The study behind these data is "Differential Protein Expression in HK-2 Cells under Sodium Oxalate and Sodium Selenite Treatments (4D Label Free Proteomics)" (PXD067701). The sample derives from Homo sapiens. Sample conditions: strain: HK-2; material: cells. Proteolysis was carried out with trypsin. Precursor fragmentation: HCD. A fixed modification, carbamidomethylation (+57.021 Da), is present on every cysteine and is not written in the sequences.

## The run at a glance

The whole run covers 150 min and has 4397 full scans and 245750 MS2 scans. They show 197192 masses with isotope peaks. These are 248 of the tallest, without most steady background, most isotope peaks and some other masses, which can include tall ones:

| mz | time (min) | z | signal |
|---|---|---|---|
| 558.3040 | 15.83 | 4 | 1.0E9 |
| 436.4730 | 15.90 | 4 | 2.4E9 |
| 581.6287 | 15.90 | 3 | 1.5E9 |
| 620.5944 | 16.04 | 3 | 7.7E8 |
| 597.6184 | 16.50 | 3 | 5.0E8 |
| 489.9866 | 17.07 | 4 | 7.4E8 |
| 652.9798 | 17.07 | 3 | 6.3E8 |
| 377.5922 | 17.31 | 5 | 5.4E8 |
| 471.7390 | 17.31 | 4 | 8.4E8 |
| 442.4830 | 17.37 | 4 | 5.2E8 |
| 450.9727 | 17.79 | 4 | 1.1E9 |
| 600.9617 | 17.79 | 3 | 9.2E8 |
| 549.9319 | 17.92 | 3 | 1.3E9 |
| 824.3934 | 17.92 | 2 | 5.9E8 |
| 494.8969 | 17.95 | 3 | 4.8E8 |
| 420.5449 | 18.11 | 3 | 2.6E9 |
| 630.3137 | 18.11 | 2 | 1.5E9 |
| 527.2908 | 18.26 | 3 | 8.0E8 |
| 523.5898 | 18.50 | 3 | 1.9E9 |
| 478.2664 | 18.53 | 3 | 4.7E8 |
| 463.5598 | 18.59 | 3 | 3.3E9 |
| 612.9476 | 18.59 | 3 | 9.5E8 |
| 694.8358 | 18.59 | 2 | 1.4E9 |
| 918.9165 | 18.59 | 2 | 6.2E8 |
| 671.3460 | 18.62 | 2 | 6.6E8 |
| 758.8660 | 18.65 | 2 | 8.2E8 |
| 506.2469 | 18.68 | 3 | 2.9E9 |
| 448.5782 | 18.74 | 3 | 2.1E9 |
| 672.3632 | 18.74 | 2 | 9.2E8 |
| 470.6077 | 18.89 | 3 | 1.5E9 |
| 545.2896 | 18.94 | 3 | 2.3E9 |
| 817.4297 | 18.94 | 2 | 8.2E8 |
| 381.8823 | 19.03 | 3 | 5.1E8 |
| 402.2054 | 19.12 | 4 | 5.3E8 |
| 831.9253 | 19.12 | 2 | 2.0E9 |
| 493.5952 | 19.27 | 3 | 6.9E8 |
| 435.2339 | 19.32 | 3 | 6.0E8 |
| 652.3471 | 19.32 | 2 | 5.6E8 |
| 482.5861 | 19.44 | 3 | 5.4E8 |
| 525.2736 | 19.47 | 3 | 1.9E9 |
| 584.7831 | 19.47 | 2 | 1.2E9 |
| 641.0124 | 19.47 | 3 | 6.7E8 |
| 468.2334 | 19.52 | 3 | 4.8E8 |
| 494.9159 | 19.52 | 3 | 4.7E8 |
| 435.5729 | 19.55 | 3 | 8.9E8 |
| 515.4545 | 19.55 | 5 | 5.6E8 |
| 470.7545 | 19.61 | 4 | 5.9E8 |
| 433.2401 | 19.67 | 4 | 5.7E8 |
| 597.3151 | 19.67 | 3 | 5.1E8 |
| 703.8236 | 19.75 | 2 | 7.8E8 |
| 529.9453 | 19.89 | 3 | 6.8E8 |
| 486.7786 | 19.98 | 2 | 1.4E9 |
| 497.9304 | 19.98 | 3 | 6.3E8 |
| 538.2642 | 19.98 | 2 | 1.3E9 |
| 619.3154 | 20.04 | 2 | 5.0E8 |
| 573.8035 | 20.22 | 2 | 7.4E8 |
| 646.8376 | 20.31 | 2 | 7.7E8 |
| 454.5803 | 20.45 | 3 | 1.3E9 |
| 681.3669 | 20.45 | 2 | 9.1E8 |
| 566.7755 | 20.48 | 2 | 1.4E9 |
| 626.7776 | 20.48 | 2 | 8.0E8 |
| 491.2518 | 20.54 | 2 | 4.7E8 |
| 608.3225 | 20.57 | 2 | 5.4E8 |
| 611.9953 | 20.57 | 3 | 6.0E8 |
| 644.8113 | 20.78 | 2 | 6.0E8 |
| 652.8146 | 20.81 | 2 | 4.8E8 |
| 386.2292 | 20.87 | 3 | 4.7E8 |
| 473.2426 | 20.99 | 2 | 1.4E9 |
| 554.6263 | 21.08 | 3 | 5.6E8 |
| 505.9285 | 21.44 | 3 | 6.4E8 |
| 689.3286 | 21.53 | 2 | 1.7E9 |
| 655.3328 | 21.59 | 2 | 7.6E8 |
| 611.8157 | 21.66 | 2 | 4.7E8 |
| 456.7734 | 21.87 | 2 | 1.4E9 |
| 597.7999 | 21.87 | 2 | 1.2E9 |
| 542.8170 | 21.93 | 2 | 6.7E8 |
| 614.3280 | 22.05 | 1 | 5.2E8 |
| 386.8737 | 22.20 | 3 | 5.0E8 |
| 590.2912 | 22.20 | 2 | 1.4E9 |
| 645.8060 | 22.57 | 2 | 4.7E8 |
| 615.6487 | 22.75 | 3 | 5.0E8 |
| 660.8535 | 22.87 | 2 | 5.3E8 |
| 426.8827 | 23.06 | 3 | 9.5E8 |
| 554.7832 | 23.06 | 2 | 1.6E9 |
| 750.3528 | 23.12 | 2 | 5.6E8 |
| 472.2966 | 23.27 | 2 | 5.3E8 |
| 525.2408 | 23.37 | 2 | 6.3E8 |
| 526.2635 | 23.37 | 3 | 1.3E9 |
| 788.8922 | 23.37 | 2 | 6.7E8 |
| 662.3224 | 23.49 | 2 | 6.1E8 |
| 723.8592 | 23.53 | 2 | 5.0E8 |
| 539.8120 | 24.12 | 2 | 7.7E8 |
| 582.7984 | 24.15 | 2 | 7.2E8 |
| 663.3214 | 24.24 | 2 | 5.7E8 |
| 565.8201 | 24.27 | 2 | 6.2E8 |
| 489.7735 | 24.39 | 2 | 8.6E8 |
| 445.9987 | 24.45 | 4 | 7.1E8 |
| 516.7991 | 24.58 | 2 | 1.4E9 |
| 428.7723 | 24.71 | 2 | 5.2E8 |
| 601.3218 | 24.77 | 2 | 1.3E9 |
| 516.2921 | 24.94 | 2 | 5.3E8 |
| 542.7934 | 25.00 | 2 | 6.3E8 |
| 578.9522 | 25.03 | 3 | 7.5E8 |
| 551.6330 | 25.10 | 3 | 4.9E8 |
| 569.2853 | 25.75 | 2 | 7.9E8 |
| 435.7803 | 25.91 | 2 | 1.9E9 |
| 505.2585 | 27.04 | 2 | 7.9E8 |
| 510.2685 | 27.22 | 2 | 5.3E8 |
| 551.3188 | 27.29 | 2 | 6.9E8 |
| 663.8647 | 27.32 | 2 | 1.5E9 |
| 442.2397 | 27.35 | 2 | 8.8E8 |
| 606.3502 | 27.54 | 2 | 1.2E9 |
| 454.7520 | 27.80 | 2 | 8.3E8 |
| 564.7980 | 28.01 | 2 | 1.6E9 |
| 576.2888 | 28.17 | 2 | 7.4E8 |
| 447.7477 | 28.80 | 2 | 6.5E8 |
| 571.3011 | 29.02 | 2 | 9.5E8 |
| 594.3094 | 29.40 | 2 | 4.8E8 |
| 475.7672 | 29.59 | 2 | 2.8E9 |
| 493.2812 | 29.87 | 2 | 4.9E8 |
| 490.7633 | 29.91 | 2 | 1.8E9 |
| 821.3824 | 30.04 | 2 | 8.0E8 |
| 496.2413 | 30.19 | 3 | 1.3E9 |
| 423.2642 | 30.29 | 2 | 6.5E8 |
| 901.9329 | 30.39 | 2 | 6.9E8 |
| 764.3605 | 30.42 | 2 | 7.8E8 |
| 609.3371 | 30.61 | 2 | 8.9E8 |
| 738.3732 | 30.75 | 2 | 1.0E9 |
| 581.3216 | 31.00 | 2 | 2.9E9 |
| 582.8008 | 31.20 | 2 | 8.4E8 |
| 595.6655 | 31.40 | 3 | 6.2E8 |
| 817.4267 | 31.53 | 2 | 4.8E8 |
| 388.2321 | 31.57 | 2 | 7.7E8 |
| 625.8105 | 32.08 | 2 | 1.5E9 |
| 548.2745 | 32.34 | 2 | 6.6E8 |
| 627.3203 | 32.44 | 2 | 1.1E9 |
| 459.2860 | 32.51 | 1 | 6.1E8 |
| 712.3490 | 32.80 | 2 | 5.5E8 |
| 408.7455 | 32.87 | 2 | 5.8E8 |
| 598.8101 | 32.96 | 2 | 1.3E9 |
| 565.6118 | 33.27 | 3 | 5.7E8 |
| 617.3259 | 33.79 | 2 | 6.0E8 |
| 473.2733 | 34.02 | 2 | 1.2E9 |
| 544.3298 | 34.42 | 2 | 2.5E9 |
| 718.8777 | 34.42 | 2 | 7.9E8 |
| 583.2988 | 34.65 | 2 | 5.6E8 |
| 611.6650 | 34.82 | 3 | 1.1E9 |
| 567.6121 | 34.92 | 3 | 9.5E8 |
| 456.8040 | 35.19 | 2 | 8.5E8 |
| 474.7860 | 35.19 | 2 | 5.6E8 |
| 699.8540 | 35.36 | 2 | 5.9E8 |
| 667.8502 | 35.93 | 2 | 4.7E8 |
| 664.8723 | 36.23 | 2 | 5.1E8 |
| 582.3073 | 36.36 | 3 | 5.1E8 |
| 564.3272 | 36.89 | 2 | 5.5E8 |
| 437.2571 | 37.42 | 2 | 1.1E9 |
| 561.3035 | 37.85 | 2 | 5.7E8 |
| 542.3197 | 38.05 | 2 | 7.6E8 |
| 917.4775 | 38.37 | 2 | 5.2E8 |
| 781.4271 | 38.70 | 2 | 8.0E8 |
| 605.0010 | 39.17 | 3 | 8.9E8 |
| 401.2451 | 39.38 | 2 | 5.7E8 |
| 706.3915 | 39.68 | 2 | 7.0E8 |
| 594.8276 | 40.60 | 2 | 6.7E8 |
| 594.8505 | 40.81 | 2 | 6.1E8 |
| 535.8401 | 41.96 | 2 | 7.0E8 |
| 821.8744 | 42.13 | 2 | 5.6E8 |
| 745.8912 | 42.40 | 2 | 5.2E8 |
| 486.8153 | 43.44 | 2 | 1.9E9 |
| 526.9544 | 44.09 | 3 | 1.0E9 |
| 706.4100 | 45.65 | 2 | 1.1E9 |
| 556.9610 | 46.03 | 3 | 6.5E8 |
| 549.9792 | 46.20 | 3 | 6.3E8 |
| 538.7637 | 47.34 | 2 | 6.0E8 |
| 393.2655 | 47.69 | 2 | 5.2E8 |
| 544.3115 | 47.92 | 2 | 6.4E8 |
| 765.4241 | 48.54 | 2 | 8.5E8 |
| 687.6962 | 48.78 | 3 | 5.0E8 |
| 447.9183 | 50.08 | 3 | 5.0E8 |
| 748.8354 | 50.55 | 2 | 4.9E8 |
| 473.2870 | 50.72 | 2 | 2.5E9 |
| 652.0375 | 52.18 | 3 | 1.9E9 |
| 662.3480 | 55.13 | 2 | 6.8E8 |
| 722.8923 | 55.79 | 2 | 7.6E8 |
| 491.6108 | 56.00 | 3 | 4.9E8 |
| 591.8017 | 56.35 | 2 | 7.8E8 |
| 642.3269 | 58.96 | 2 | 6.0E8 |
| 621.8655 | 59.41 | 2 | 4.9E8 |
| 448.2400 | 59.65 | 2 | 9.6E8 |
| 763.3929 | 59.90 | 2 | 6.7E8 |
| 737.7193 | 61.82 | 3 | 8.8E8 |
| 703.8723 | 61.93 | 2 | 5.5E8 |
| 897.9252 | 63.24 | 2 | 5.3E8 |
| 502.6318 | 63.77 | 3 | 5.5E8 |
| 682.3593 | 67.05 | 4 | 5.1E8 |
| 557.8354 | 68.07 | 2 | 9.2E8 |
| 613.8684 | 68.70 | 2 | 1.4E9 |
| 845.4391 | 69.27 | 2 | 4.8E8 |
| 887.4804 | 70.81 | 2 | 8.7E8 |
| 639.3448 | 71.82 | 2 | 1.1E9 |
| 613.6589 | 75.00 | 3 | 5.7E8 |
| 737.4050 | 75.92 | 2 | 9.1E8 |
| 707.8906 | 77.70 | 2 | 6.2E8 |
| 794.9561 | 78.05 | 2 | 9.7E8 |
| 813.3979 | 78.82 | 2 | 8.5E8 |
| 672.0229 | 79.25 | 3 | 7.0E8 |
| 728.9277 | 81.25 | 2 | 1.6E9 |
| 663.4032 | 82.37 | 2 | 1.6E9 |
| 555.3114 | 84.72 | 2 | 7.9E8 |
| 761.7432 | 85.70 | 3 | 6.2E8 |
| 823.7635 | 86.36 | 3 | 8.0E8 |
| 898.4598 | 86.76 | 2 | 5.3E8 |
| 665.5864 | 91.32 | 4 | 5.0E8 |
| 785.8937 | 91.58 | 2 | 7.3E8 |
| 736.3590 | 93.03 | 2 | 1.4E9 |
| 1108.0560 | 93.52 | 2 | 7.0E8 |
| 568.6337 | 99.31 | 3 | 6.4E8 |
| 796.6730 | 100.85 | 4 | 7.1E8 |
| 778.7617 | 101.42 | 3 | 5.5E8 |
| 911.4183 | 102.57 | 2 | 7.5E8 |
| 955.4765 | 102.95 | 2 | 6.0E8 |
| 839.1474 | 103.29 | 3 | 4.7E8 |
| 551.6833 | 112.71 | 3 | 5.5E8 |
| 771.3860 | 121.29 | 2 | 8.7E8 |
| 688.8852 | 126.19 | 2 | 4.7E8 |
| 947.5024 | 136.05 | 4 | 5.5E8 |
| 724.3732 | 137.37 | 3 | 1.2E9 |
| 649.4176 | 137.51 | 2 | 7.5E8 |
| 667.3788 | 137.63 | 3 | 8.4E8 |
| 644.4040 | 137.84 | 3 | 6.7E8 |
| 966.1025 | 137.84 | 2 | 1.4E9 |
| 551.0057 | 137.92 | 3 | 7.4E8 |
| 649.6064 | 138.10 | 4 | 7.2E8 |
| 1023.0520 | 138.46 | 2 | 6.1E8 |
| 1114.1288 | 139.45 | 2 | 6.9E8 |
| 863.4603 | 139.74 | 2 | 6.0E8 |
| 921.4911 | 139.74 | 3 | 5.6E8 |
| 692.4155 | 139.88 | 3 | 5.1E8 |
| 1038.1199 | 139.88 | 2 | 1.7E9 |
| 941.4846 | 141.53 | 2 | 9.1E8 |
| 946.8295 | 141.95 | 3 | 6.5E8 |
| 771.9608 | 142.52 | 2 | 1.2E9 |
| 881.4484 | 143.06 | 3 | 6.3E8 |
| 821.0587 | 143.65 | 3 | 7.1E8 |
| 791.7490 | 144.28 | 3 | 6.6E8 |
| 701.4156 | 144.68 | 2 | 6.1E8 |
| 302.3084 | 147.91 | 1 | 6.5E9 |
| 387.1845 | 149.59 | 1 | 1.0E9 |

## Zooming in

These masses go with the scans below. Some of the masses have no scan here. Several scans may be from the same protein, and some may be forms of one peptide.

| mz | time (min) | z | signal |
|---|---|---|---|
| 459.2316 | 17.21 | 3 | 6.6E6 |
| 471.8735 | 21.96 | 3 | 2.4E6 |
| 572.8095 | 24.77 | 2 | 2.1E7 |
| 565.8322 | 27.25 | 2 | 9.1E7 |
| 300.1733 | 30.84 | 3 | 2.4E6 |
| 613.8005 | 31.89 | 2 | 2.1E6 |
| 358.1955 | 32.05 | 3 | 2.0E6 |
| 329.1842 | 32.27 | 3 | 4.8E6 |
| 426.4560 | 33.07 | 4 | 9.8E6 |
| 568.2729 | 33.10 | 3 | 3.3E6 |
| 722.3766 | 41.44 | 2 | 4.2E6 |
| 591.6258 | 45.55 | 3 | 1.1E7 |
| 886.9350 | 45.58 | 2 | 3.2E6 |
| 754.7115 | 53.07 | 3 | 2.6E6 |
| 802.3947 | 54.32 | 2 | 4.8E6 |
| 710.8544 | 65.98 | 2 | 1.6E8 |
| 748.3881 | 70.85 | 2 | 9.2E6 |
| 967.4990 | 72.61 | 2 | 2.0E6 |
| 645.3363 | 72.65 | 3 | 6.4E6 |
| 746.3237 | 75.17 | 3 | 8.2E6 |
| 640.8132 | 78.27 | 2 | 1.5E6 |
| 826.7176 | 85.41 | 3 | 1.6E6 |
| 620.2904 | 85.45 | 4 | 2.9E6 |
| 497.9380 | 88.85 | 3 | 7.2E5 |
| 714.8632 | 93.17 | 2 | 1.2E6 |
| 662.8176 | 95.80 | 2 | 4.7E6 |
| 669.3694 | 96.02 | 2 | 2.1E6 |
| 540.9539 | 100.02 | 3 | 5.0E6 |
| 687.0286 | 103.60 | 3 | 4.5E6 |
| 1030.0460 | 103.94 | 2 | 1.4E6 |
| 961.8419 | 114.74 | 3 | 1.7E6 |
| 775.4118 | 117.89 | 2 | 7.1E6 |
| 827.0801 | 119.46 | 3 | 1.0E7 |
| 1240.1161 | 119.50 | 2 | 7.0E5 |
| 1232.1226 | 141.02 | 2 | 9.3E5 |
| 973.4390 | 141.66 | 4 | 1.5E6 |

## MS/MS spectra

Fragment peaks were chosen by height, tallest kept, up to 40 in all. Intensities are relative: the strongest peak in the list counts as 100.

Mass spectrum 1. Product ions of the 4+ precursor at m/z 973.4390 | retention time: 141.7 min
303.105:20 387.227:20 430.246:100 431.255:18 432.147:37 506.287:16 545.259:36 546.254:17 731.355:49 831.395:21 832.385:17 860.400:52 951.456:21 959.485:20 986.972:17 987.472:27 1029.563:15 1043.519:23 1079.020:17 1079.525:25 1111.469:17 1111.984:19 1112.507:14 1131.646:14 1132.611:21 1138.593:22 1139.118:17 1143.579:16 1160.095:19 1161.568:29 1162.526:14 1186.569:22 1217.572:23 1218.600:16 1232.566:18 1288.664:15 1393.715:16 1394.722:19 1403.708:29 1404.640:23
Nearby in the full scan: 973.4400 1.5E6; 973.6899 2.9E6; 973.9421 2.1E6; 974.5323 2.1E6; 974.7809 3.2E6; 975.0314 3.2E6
Assignment: SMNGALAFVDTSDCTVMNIAEHYMASDVEWDPTGR
Estimated confidence: possible
Source protein: Eukaryotic translation initiation factor 3 subunit B (EIF3B, P55884), if the peptide is right
Peaks accounted for:
y4 430.246
y6 731.355
y7 860.400
y11 1232.566

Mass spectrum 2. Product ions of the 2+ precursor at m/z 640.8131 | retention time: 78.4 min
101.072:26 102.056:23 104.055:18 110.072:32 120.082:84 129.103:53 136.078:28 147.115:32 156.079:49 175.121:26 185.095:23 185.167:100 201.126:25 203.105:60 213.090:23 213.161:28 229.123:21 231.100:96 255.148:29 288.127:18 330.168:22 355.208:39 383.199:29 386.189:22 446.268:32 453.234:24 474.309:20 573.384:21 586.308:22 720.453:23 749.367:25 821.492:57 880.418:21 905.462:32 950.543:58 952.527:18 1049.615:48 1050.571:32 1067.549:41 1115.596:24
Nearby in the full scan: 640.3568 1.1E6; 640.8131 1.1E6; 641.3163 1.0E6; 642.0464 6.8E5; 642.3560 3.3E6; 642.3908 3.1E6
Assignment: ETGLMYSIMVH
Estimated confidence: confident
Source protein: DNA-dependent protein kinase catalytic subunit (PRKDC, P78527)
Peaks accounted for:
y1 156.079
y2 255.148
y3 386.189
y5 586.308
y6 749.367
y7 880.418
b2 231.100
b3 288.127
b2-H2O 213.090
b4-H2O 383.199
a1 102.056
a2 203.105
imm. M 104.055
imm. H 110.072
imm. Y 136.078

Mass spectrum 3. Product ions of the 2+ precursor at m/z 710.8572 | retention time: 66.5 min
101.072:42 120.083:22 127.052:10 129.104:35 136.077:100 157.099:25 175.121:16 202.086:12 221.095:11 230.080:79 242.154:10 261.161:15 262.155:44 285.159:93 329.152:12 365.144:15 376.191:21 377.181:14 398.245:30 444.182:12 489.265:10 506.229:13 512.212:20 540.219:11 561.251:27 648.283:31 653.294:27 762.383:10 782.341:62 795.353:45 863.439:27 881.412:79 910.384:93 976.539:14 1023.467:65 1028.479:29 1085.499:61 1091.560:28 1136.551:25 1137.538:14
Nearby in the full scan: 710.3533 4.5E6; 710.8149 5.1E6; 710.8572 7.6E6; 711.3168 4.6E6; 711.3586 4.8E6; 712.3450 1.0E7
Assignment: GVQLIDFSPCER
Estimated confidence: confident
Source protein: Eukaryotic translation initiation factor 3 subunit B (EIF3B, P55884)
Peaks accounted for:
y1 175.121
y4 561.251
y5 648.283
y6 795.353
y7 910.384
y8 1023.467
y9 1136.551
b2 157.099
b3 285.159
b4 398.245
a2 129.104
internal IDF 376.191
imm. Q 101.072
imm. F 120.083

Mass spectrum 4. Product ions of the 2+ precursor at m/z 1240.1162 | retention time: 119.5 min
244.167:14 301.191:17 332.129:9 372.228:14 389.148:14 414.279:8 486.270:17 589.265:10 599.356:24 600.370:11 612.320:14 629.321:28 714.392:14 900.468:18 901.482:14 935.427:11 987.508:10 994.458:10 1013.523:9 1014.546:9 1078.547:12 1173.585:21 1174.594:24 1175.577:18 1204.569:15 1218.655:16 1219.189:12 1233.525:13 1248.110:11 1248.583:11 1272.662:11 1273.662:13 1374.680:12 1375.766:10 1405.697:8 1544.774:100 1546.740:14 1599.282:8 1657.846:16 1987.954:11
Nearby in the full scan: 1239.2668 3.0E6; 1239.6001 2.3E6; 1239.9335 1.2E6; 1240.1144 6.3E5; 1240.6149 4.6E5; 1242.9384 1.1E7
Assignment: YCPAGCLLPFAEISGTIPHGYR
Estimated confidence: probable
Source protein: Discoidin, CUB and LCCL domain-containing protein 2 (DCBLD2, Q96PD2)
Peaks accounted for:
y5 629.321
y8 900.468
y9 987.508
y14 1544.774
y15 1657.846
y20 2+ 1078.547
b8 935.427
internal PAGCLL 612.320

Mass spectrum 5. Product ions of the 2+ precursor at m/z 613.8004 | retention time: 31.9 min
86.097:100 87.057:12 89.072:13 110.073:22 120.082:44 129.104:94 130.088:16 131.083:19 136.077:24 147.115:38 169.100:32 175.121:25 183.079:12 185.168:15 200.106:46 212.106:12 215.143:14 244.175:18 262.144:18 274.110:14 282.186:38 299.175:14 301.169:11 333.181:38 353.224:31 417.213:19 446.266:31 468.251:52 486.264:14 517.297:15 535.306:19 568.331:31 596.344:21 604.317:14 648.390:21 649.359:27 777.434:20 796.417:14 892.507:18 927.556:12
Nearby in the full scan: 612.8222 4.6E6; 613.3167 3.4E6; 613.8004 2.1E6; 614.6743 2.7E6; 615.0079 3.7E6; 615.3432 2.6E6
Assignment: VGNCFGFVGNR
Estimated confidence: unlikely
Source protein: Peroxisomal bifunctional enzyme (EHHADH, Q08426), if the peptide is right
Peaks accounted for:
y1 175.121
y7 796.417
a2 129.104
imm. N 87.057
imm. F 120.082

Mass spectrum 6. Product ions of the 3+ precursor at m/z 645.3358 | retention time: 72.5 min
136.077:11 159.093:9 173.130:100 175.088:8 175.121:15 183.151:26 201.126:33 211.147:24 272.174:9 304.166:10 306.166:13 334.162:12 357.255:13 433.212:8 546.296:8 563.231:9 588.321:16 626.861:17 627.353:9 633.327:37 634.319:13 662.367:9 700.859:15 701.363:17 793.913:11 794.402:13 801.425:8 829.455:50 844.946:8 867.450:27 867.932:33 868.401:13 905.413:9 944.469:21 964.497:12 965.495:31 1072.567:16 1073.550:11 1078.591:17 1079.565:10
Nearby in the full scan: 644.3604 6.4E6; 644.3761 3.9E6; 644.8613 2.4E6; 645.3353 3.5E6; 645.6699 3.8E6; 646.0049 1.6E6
Assignment: SIFWNDVKDPVSIEER
Estimated confidence: confident
Source protein: Eukaryotic translation initiation factor 3 subunit B (EIF3B, P55884)
Peaks accounted for:
y1 175.121
y2 304.166
y3 433.212
y4 546.296
y5 633.327
y7 829.455
y8 944.469
y9 1072.567
y12 2+ 700.859
y13 2+ 793.913
y14 2+ 867.450
b2 201.126
a2 173.130
internal FWND 563.231
imm. W 159.093
y12 2+ iso1 701.363

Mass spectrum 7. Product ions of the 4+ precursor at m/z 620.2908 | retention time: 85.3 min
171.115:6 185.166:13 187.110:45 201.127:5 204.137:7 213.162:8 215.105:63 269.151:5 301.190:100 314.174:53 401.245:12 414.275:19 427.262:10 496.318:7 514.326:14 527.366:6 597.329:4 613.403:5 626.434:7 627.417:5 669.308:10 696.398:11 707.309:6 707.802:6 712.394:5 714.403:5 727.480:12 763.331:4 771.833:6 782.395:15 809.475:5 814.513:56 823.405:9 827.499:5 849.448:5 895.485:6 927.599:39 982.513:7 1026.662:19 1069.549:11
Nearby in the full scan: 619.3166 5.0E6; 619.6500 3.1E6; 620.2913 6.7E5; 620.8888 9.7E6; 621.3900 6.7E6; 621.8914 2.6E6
Assignment: IKFGDFDIEDSDSCHFNYLR
Estimated confidence: possible
Source protein: Discoidin, CUB and LCCL domain-containing protein 2 (DCBLD2, Q96PD2), if the peptide is right
Peaks accounted for:
y6 849.448
y11 2+ 707.309
y12 2+ 771.833
b7 823.405

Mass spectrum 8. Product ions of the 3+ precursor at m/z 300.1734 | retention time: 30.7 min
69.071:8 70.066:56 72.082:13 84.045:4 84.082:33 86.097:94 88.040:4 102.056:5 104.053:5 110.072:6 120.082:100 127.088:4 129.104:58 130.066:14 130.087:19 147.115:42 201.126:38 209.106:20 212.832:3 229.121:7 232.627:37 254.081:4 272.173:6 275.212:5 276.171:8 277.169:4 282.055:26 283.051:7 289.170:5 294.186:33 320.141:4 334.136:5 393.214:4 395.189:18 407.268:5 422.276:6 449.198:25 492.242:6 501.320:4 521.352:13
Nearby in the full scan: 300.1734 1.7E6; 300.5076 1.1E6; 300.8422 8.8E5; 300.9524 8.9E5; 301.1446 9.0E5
Assignment: AHWPIFK
Estimated confidence: confident
Source protein: Eukaryotic translation initiation factor 3 subunit B (EIF3B, P55884)
Peaks accounted for:
y1 147.115
y2 294.186
y3 407.268
b2 209.106
b3 395.189
b4 492.242
y1-H2O 129.104
y1-NH3 130.087
imm. P 70.066
imm. K-NH3 84.082
imm. L/I 86.097
imm. H 110.072
imm. F 120.082

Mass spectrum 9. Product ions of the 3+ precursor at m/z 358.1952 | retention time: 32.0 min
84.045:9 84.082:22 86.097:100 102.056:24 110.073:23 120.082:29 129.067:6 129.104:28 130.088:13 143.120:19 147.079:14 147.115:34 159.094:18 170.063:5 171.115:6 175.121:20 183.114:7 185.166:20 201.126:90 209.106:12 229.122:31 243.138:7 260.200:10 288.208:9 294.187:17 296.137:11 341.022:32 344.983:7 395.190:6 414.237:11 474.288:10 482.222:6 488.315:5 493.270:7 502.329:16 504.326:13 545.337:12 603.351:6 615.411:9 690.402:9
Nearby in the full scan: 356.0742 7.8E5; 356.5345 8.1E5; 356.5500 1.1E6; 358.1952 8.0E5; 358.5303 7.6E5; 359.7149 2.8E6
Assignment: SSAHWPIFK
Estimated confidence: confident
Source protein: Eukaryotic translation initiation factor 3 subunit B (EIF3B, P55884)
Peaks accounted for:
y1 147.115
y2 294.187
y4 504.326
y5 690.402
y6 2+ 414.237
y8 2+ 493.270
y1-H2O 129.104
y1-NH3 130.088
a2 147.079
internal SAH 296.137
internal AHW 395.190
internal SAHW 482.222
imm. K-NH3 84.082
imm. L/I 86.097
imm. H 110.073
imm. F 120.082
imm. W 159.094

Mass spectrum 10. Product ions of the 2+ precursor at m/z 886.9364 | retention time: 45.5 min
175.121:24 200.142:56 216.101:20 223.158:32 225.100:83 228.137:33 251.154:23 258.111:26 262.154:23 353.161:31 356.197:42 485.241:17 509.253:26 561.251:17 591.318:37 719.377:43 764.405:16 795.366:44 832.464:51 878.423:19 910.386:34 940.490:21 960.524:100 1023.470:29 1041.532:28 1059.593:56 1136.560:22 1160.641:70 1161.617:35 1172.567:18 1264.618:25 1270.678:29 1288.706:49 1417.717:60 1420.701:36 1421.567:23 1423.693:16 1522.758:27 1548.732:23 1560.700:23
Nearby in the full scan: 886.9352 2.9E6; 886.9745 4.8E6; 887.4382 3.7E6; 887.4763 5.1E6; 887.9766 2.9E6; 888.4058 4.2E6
Compared with scan 3, the neutral mass is about 352.16 Da heavier. Shared peaks include scan 3's y1, y4, y7, y8 and y9. Shifted by that mass: scan 3's b2 to 509.253 (b5 here).
Assignment: SHQGVQLIDFSPCER
Estimated confidence: confident
Source protein: Eukaryotic translation initiation factor 3 subunit B (EIF3B, P55884)
Peaks accounted for:
y1 175.121
y4 561.251
y7 910.386
y8 1023.470
y9 1136.560
y10 1264.618
y12 1420.701
b2 225.100
b3 353.161
b5 509.253
p-NH3 2+ 878.423

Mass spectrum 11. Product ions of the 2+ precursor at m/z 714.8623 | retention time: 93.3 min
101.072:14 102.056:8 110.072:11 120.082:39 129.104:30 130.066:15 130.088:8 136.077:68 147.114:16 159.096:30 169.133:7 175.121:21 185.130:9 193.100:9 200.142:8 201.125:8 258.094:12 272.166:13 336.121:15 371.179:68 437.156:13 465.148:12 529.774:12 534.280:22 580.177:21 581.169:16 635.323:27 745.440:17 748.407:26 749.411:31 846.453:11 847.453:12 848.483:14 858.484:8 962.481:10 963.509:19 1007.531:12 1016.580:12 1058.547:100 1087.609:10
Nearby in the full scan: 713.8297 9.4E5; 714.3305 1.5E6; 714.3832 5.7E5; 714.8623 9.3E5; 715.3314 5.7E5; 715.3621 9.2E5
Assignment: CPIPDVLCELGR
Estimated confidence: possible
Source protein: Peroxisomal bifunctional enzyme (EHHADH, Q08426), if the peptide is right
Peaks accounted for:
y1 175.121
y7 846.453
y9 1058.547
y9 2+ 529.774
b2 258.094
b3 371.179
imm. E 102.056

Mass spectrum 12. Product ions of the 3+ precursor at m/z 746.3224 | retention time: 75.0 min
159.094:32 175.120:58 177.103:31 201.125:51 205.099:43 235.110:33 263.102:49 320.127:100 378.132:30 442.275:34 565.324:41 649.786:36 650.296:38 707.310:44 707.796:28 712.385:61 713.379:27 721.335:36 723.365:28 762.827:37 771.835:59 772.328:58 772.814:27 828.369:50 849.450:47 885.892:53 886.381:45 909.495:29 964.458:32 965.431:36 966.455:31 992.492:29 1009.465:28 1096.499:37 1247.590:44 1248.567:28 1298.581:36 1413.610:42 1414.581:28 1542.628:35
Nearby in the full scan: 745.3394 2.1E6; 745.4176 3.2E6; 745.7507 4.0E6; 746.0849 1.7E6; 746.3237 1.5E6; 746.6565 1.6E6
Assignment: FGDFDIEDSDSCHFNYLR
Estimated confidence: confident
Source protein: Discoidin, CUB and LCCL domain-containing protein 2 (DCBLD2, Q96PD2)
Peaks accounted for:
y1 175.120
y4 565.324
y5 712.385
y6 849.450
y7 1009.465
y8 1096.499
y10 1298.581
y10 2+ 649.786
y11 1413.610
y11 2+ 707.310
y12 1542.628
y12 2+ 771.835
y13 2+ 828.369
y14 2+ 885.892
b2 205.099
b3 320.127
y12-H2O 2+ 762.827
a2 177.103
internal DFD 378.132

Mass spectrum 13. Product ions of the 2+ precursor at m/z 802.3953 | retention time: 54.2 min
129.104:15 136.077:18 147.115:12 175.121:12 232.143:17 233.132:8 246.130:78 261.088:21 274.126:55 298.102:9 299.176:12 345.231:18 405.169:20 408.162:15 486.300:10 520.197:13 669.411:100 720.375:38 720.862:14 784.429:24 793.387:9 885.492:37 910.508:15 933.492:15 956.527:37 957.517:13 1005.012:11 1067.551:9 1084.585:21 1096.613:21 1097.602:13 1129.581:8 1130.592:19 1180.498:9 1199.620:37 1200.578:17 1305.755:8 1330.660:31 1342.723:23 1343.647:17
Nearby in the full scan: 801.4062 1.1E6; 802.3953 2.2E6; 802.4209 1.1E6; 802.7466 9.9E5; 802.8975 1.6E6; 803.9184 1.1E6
Assignment: CLMDQATDPNILGR
Estimated confidence: confident
Source protein: DNA-dependent protein kinase catalytic subunit (PRKDC, P78527)
Peaks accounted for:
y1 175.121
y2 232.143
y3 345.231
y6 669.411
y8 885.492
y9 956.527
y10 1084.585
y11 1199.620
y12 1330.660
b2 274.126
b3 405.169
b4 520.197
y10-NH3 1067.551
a2 246.130
p-H2O 2+ 793.387

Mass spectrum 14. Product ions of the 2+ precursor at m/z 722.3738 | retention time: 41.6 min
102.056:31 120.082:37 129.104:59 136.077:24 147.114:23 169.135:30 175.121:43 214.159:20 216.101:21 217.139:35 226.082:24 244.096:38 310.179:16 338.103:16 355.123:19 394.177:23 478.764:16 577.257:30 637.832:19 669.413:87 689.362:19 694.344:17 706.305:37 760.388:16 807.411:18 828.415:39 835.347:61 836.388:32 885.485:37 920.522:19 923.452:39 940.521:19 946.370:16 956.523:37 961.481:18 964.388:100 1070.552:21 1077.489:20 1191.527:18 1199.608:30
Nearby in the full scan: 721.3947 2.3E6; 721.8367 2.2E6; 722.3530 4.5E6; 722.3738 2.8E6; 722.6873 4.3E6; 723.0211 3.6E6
Against scan 13, the neutral mass is about 160.04 Da lighter. The peaks in common include that scan's y1, y6, y8, y9 and y11.
Assignment: LMDQATDPNILGR
Estimated confidence: likely
Source protein: DNA-dependent protein kinase catalytic subunit (PRKDC, P78527), if the peptide is right
Peaks accounted for:
y1 175.121
y6 669.413
y8 885.485
y9 956.523
y9 2+ 478.764
y11 1199.608
a2 217.139

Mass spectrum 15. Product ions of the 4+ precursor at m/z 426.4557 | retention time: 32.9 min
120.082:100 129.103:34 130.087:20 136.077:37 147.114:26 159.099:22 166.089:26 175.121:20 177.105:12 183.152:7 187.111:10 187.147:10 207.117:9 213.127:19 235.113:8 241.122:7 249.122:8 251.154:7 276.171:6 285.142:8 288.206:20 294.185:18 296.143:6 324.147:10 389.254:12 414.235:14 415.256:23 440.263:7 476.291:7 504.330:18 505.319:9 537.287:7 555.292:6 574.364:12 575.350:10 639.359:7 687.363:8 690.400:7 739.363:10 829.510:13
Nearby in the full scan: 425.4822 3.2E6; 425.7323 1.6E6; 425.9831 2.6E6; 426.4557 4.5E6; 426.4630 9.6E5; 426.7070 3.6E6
Compared with scan 9, the neutral mass is about 630.23 Da heavier. Shared peaks include that scan's y1, y2, y5 and y6 2+.
Assignment: GFHCESSAHWPIFK
Estimated confidence: probable
Source protein: Eukaryotic translation initiation factor 3 subunit B (EIF3B, P55884)
Peaks accounted for:
y1 147.114
y2 294.185
y5 690.400
y6 2+ 414.235
y1-H2O 129.103
y1-NH3 130.087
y2-H2O 276.171
y3-H2O 389.254
b3-H2O 324.147
a2 177.105
imm. F 120.082

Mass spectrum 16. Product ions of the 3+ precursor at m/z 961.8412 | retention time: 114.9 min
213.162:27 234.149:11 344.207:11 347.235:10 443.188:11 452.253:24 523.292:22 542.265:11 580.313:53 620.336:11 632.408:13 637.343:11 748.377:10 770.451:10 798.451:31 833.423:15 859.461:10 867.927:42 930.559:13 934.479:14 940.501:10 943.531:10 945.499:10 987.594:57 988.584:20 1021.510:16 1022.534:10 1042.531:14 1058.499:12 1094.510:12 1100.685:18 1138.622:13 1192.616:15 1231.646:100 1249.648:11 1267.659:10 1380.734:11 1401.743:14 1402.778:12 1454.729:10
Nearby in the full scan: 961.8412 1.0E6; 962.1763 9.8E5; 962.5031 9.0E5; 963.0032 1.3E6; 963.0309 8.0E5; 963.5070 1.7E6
Assignment: DSSPLCMAGVHAGVVSNTLGGQISVVISK
Estimated confidence: probable
Source protein: Discoidin, CUB and LCCL domain-containing protein 2 (DCBLD2, Q96PD2)
Peaks accounted for:
y2 234.149
y3 347.235
y6 632.408
y9 930.559
y10 987.594
y11 1100.685
y14 1402.778
y24 2+ 1192.616

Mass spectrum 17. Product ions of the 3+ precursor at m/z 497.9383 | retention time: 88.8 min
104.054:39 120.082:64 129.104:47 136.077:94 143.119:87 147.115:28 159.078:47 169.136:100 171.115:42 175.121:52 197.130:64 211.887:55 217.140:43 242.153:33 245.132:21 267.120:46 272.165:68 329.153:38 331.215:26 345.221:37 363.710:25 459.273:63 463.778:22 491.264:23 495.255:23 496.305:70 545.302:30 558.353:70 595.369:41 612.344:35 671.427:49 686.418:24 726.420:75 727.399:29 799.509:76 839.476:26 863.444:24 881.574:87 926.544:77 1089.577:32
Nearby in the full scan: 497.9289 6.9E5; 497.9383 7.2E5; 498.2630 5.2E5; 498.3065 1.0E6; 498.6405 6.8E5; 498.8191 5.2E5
Assignment: TGLMYSIMVHALR
Estimated confidence: confident
Source protein: DNA-dependent protein kinase catalytic subunit (PRKDC, P78527)
Peaks accounted for:
y1 175.121
y4 496.305
y5 595.369
y6 726.420
y6 2+ 363.710
y7 839.476
y8 926.544
y8 2+ 463.778
y9 1089.577
y9 2+ 545.302
b2 159.078
b3 272.165
imm. M 104.054
imm. Y 136.077

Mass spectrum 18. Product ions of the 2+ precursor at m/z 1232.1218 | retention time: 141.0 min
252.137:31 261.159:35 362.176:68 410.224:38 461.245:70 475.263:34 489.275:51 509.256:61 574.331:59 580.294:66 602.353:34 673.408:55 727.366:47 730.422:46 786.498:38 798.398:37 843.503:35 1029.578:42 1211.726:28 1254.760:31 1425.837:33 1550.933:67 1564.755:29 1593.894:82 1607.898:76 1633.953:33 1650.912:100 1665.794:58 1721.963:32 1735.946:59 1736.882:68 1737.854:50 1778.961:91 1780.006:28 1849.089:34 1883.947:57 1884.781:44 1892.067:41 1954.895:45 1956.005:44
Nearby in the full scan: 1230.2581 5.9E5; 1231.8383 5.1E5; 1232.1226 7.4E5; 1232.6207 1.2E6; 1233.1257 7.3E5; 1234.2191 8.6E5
Assignment: GPPWAAFATDEYQWLQIDLNK
Estimated confidence: confident
Source protein: Discoidin, CUB and LCCL domain-containing protein 2 (DCBLD2, Q96PD2)
Peaks accounted for:
y2 261.159
y4 489.275
y5 602.353
y6 730.422
y7 843.503
y8 1029.578
y12 1564.755
y13 1665.794
y14 1736.882
y15 1883.947
b3 252.137
b5 509.256
b6 580.294
b7 727.366
b8 798.398

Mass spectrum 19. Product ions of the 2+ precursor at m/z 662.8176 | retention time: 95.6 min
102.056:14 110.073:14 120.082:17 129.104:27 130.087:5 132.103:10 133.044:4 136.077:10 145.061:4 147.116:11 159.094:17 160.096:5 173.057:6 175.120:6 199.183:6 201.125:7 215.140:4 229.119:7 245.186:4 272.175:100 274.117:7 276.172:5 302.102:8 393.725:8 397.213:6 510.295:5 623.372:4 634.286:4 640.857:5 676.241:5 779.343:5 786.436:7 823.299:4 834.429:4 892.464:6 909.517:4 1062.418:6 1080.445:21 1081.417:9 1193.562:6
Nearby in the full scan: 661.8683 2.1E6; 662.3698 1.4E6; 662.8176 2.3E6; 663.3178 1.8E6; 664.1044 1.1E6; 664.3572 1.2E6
Assignment: DGECDVFKEIL
Estimated confidence: confident
Source protein: Discoidin, CUB and LCCL domain-containing protein 2 (DCBLD2, Q96PD2)
Peaks accounted for:
y1 132.103
y2 245.186
b2 173.057
b3 302.102
b6 676.241
b7 823.299
b9 1080.445
b9-H2O 1062.418
a2 145.061
imm. E 102.056
imm. F 120.082
imm. C(cam) 133.044

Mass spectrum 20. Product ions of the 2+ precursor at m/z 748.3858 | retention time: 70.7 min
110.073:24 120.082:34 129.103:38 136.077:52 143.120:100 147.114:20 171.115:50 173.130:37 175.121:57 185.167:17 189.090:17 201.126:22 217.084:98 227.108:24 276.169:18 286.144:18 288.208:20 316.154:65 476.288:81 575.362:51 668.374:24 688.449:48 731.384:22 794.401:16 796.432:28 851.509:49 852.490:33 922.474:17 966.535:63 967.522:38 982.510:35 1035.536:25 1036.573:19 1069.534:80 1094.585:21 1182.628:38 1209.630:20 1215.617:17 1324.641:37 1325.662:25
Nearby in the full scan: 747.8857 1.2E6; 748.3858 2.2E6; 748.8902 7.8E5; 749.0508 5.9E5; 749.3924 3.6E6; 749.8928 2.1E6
Assignment: not identified

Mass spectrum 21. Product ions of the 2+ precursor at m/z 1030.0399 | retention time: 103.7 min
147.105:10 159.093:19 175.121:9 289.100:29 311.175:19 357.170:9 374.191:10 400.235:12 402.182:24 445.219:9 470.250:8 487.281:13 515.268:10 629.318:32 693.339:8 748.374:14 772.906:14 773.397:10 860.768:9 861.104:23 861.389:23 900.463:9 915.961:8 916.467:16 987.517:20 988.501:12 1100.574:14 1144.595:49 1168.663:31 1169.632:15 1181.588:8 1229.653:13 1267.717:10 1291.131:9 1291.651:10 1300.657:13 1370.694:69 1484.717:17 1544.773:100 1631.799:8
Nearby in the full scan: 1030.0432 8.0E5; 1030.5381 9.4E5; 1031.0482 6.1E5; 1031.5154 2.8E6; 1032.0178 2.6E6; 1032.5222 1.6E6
Relative to scan 4, this peptide measures about 420.15 Da lighter. Recurring here: scan 4's y5, y8, y9 and y14. Moved by the same mass: scan 4's b8 to 515.268 (b5 here).
Assignment: AGCLLPFAEISGTIPHGYR
Estimated confidence: confident
Source protein: Discoidin, CUB and LCCL domain-containing protein 2 (DCBLD2, Q96PD2)
Peaks accounted for:
y1 175.121
y5 629.318
y8 900.463
y9 987.517
y10 1100.574
y12 1300.657
y14 1544.773
y14 2+ 772.906
b3 289.100
b4 402.182
b5 515.268
a4 374.191

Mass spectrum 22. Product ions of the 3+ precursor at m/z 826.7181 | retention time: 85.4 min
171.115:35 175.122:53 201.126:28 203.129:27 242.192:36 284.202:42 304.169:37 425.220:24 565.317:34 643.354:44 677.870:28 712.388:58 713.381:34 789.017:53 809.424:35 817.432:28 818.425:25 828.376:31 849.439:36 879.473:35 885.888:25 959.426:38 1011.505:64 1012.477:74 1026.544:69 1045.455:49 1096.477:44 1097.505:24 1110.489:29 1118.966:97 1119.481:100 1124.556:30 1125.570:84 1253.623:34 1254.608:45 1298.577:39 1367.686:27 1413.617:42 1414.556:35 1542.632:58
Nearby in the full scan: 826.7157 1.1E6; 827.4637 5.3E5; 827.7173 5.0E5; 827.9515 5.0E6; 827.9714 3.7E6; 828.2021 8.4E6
Against scan 12, the neutral mass is about 241.19 Da heavier. The peaks in common include scan 12's y4, y5, y6, y10, y11, y12, y13 2+ and y14 2+.
Assignment: IKFGDFDIEDSDSCHFNYLR
Estimated confidence: confident
Source protein: Discoidin, CUB and LCCL domain-containing protein 2 (DCBLD2, Q96PD2)
Peaks accounted for:
y1 175.122
y4 565.317
y5 712.388
y6 849.439
y6 2+ 425.220
y10 1298.577
y11 1413.617
y12 1542.632
y13 2+ 828.376
y14 2+ 885.888
y15 2+ 959.426
y17 2+ 1045.455
y18 2+ 1118.966
y19 3+ 789.017
b2 242.192
y18-NH3 2+ 1110.489

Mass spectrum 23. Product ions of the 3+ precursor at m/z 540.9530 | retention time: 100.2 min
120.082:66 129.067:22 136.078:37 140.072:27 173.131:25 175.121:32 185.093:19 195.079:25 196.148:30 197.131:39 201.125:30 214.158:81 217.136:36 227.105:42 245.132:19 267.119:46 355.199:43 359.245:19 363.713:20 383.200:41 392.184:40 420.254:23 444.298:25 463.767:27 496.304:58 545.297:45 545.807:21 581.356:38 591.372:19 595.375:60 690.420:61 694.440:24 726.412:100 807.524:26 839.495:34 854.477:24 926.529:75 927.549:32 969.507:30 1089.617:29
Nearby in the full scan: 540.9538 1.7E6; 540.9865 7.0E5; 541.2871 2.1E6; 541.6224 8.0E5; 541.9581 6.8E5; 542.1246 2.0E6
Relative to scan 17, the neutral mass is about 129.04 Da heavier. Shared peaks include that scan's y4, y5, y6, y6 2+, y7, y8, y8 2+ and y9 2+.
Assignment: ETGLMYSIMVHALR
Estimated confidence: confident
Source protein: DNA-dependent protein kinase catalytic subunit (PRKDC, P78527)
Peaks accounted for:
y1 175.121
y3 359.245
y4 496.304
y5 595.375
y6 726.412
y6 2+ 363.713
y7 839.495
y7 2+ 420.254
y8 926.529
y8 2+ 463.767
y9 1089.617
y9 2+ 545.297
y6-NH3 2+ 355.199
b4-H2O 383.200
imm. Y 136.078

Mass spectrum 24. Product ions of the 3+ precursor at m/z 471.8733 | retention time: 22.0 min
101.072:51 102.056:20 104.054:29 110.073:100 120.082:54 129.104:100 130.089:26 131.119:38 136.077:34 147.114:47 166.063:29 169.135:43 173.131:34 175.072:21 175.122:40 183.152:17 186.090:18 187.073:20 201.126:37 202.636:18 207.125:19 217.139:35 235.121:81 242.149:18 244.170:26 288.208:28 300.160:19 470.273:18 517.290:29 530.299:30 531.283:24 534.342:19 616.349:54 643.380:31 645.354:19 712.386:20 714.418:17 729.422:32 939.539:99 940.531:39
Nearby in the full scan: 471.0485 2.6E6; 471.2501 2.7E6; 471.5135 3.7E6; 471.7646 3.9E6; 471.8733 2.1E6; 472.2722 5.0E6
Assignment: DSDSCHFNYLR
Estimated confidence: possible
Source protein: Discoidin, CUB and LCCL domain-containing protein 2 (DCBLD2, Q96PD2), if the peptide is right
Peaks accounted for:
y1 175.122
y2 288.208
y5 712.386
a2 175.072
imm. H 110.073
imm. F 120.082
imm. Y 136.077

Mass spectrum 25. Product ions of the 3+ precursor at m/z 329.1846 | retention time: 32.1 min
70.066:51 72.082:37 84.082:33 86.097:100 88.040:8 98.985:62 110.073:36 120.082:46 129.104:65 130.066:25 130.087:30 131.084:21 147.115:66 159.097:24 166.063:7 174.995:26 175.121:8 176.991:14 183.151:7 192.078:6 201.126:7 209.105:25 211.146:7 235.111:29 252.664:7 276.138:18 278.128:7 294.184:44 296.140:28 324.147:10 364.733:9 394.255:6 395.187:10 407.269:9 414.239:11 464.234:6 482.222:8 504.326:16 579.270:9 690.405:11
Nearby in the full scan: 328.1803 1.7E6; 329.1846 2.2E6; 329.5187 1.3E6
Against scan 9, this peptide measures about 87.03 Da lighter. Shared peaks include scan 9's y1, y2, y4, y5 and y6 2+.
Assignment: SAHWPIFK
Estimated confidence: confident
Source protein: Eukaryotic translation initiation factor 3 subunit B (EIF3B, P55884)
Peaks accounted for:
y1 147.115
y2 294.184
y3 407.269
y4 504.326
y4 2+ 252.664
y5 690.405
y6 2+ 414.239
b3 296.140
b4 482.222
b5 579.270
y1-H2O 129.104
y1-NH3 130.087
b3-H2O 278.128
a2 131.084
internal PI-CO 183.151
internal AH 209.105
internal PI 211.146
internal HW 324.147
internal AHW 395.187
imm. P 70.066
imm. K-NH3 84.082
imm. L/I 86.097
imm. H 110.073
imm. F 120.082

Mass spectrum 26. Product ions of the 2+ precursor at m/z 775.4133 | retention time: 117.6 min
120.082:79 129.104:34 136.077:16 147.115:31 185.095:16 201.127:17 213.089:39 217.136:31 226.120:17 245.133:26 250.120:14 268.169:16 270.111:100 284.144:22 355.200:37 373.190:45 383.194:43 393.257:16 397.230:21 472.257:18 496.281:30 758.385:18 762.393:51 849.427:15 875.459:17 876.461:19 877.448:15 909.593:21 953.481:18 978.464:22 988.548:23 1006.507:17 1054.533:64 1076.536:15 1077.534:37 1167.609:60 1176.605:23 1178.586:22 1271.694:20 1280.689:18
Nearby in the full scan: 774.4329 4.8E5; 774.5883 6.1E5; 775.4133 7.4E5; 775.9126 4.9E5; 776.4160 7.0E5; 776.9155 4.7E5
Assignment: DPGLLTNTMDVFVK
Estimated confidence: confident
Source protein: DNA-dependent protein kinase catalytic subunit (PRKDC, P78527)
Peaks accounted for:
y1 147.115
y3 393.257
y8 953.481
y9 1054.533
y10 1167.609
y11 1280.689
b2 213.089
b3 270.111
b4 383.194
b5 496.281
y1-H2O 129.104
a2 185.095
a4 355.200
internal PGL 268.169
imm. F 120.082

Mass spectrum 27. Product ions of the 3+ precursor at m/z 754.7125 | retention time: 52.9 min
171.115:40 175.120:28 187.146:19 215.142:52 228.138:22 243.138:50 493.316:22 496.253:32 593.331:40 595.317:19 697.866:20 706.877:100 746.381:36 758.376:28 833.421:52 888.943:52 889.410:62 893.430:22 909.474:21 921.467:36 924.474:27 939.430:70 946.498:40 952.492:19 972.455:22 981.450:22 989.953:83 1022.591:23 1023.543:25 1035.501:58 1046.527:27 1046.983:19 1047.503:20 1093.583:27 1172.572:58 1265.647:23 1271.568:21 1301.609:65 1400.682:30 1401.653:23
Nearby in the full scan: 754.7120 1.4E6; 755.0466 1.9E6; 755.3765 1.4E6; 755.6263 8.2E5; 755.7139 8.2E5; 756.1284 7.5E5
Assignment: GIITTGSTMVEHNYYVSAYR
Estimated confidence: confident
Source protein: Discoidin, CUB and LCCL domain-containing protein 2 (DCBLD2, Q96PD2)
Peaks accounted for:
y1 175.120
y4 496.253
y5 595.317
y6 758.376
y7 921.467
y8 1035.501
y9 1172.572
y10 1301.609
y11 1400.682
y16 2+ 939.430
y17 2+ 989.953
b2 171.115
y17-NH3 2+ 981.450

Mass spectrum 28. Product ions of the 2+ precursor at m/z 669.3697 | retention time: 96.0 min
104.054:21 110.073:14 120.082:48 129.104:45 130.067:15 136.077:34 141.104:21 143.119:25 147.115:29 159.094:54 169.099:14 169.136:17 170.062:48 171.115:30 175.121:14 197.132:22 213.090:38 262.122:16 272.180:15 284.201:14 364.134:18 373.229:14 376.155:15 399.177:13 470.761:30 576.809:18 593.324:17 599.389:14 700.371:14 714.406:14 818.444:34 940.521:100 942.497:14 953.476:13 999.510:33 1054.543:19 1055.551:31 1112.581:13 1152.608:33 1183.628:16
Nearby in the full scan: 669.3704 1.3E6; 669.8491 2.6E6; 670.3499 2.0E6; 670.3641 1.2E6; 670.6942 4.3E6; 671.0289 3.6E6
Against scan 26, this peptide measures about 212.09 Da lighter. The peaks in common include scan 26's y1, y8 and y9. Moved by the same mass: that scan's b5 to 284.201 (b3 here).
Assignment: GLLTNTMDVFVK
Estimated confidence: likely
Source protein: DNA-dependent protein kinase catalytic subunit (PRKDC, P78527), if the peptide is right
Peaks accounted for:
y1 147.115
y8 953.476
y9 1054.543
b2 171.115
b3 284.201
y1-H2O 129.104
a2 143.119
imm. M 104.054
imm. F 120.082

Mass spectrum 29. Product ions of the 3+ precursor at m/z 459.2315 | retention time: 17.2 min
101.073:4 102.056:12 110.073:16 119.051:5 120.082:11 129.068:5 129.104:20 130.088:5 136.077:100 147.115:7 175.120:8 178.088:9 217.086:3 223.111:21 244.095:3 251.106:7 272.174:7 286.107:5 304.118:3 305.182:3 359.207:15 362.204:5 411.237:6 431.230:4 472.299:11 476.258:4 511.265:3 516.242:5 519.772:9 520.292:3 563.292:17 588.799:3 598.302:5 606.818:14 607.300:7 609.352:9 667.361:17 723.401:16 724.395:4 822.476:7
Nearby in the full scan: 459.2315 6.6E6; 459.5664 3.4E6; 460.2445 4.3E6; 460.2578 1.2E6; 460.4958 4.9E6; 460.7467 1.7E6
Assignment: YSSSEVNHLSPR
Estimated confidence: confident
Source protein: Discoidin, CUB and LCCL domain-containing protein 2 (DCBLD2, Q96PD2)
Peaks accounted for:
y1 175.120
y2 272.174
y3 359.207
y4 472.299
y5 609.352
y5 2+ 305.182
y6 723.401
y6 2+ 362.204
y7 822.476
y8 2+ 476.258
y9 2+ 519.772
y10 2+ 563.292
y11 2+ 606.818
b2 251.106
y9-NH3 2+ 511.265
y11-NH3 2+ 598.302
a2 223.111
internal SE 217.086
internal SSE-H2O 286.107
internal SSE 304.118
imm. E 102.056
imm. H 110.073
imm. Y 136.077

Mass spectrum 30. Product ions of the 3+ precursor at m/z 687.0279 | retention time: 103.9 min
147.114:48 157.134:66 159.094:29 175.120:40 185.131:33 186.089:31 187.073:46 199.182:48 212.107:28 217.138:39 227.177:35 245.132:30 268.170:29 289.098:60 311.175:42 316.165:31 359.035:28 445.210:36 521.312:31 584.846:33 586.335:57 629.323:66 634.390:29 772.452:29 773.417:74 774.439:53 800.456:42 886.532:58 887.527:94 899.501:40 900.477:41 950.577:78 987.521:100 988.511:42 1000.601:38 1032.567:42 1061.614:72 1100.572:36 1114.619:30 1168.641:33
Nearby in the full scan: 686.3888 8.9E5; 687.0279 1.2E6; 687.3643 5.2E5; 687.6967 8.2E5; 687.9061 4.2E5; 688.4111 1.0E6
Same neutral mass as scan 21, in a different charge state and at about the same time. Recurring here: scan 21's b3, y1, y5, y8 and y9.
Assignment: AGCLLPFAEISGTIPHGYR
Estimated confidence: probable
Source protein: Discoidin, CUB and LCCL domain-containing protein 2 (DCBLD2, Q96PD2)
Peaks accounted for:
y1 175.120
y5 629.323
y8 900.477
y9 987.521
b3 289.098

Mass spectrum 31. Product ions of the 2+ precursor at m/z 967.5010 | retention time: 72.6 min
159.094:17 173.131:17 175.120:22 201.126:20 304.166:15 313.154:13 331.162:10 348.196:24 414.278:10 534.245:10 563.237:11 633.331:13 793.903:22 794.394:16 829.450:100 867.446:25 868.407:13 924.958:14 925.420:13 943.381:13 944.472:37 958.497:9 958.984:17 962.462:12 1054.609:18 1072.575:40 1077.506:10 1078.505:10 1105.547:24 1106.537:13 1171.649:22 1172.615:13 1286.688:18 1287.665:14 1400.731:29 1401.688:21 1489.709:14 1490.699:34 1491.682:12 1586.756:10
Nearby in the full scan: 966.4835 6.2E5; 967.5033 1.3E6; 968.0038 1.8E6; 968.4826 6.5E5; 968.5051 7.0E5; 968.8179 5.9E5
Same neutral mass as scan 6, in a different charge state and at about the same time. The peaks in common include scan 6's y1, y2, y5, y7, y8, y9, y13 2+ and y14 2+.
Assignment: SIFWNDVKDPVSIEER
Estimated confidence: confident
Source protein: Eukaryotic translation initiation factor 3 subunit B (EIF3B, P55884)
Peaks accounted for:
y1 175.120
y2 304.166
y5 633.331
y7 829.450
y8 944.472
y9 1072.575
y10 1171.649
y11 1286.688
y12 1400.731
y13 2+ 793.903
y14 2+ 867.446
b2 201.126
b3 348.196
b9 1105.547
a2 173.131
p-H2O 2+ 958.497
p-NH3 2+ 958.984
imm. W 159.094

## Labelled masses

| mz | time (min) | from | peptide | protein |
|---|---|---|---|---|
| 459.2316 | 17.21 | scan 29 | YSSSEVNHLSPR | DCBLD2 |
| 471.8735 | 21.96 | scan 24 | DSDSCHFNYLR (only a guess) | DCBLD2, if the peptide is right |
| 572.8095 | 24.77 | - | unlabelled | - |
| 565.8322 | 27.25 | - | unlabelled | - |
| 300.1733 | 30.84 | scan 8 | AHWPIFK | EIF3B |
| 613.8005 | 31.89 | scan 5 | VGNCFGFVGNR (only a guess) | EHHADH, if the peptide is right |
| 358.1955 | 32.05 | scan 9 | SSAHWPIFK | EIF3B |
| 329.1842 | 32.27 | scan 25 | SAHWPIFK | EIF3B |
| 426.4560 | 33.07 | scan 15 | GFHCESSAHWPIFK | EIF3B |
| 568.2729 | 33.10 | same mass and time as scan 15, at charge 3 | GFHCESSAHWPIFK | EIF3B |
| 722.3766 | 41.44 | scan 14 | LMDQATDPNILGR (uncertain) | PRKDC, if the peptide is right |
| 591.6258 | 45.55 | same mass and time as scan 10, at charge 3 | SHQGVQLIDFSPCER | EIF3B |
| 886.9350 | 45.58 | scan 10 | SHQGVQLIDFSPCER | EIF3B |
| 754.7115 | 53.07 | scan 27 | GIITTGSTMVEHNYYVSAYR | DCBLD2 |
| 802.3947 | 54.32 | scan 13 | CLMDQATDPNILGR | PRKDC |
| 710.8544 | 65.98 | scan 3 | GVQLIDFSPCER | EIF3B |
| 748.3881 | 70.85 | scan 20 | unlabelled | - |
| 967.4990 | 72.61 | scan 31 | SIFWNDVKDPVSIEER | EIF3B |
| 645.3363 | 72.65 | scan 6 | SIFWNDVKDPVSIEER | EIF3B |
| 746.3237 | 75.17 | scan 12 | FGDFDIEDSDSCHFNYLR | DCBLD2 |
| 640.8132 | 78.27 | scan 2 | ETGLMYSIMVH | PRKDC |
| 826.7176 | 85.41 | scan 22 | IKFGDFDIEDSDSCHFNYLR | DCBLD2 |
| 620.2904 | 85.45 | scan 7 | IKFGDFDIEDSDSCHFNYLR (uncertain) | DCBLD2, if the peptide is right |
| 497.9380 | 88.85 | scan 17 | TGLMYSIMVHALR | PRKDC |
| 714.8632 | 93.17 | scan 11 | CPIPDVLCELGR (only a guess) | EHHADH, if the peptide is right |
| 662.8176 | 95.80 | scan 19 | DGECDVFKEIL | DCBLD2 |
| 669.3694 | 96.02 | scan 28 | GLLTNTMDVFVK (uncertain) | PRKDC, if the peptide is right |
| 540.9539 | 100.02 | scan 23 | ETGLMYSIMVHALR | PRKDC |
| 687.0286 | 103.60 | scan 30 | AGCLLPFAEISGTIPHGYR | DCBLD2 |
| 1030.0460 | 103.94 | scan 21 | AGCLLPFAEISGTIPHGYR | DCBLD2 |
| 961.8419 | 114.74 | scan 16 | DSSPLCMAGVHAGVVSNTLGGQISVVISK | DCBLD2 |
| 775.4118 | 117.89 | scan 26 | DPGLLTNTMDVFVK | PRKDC |
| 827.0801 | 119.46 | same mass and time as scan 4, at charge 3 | YCPAGCLLPFAEISGTIPHGYR | DCBLD2 |
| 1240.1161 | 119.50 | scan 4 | YCPAGCLLPFAEISGTIPHGYR | DCBLD2 |
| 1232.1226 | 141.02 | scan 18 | GPPWAAFATDEYQWLQIDLNK | DCBLD2 |
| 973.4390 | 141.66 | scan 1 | SMNGALAFVDTSDCTVMNIAEHYMASDVEWDPTGR (uncertain) | EIF3B, if the peptide is right |

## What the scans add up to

- Scans 2, 13, 17, 23 and 26: 5 peptides of DNA-dependent protein kinase catalytic subunit (PRKDC, P78527). These scans cover residues 3976-3989, 3994-4007 and 4106-4119 of its 4128 residues. Scans 14 and 28 may belong here too.
- Scans 3, 6, 8, 9, 10, 15, 25 and 31: 7 peptides of Eukaryotic translation initiation factor 3 subunit B (EIF3B, P55884). These scans cover residues 317-332, 372-386 and 417-430 of its 814 residues. Scan 1 may belong here too.
- Scans 4, 12, 16, 18, 19, 21, 22, 27, 29 and 30: 9 peptides of Discoidin, CUB and LCCL domain-containing protein 2 (DCBLD2, Q96PD2). These scans cover residues 113-132, 210-260, 337-357, 363-382, 597-608 and 765-775 of its 775 residues. Scans 7 and 24 may belong here too.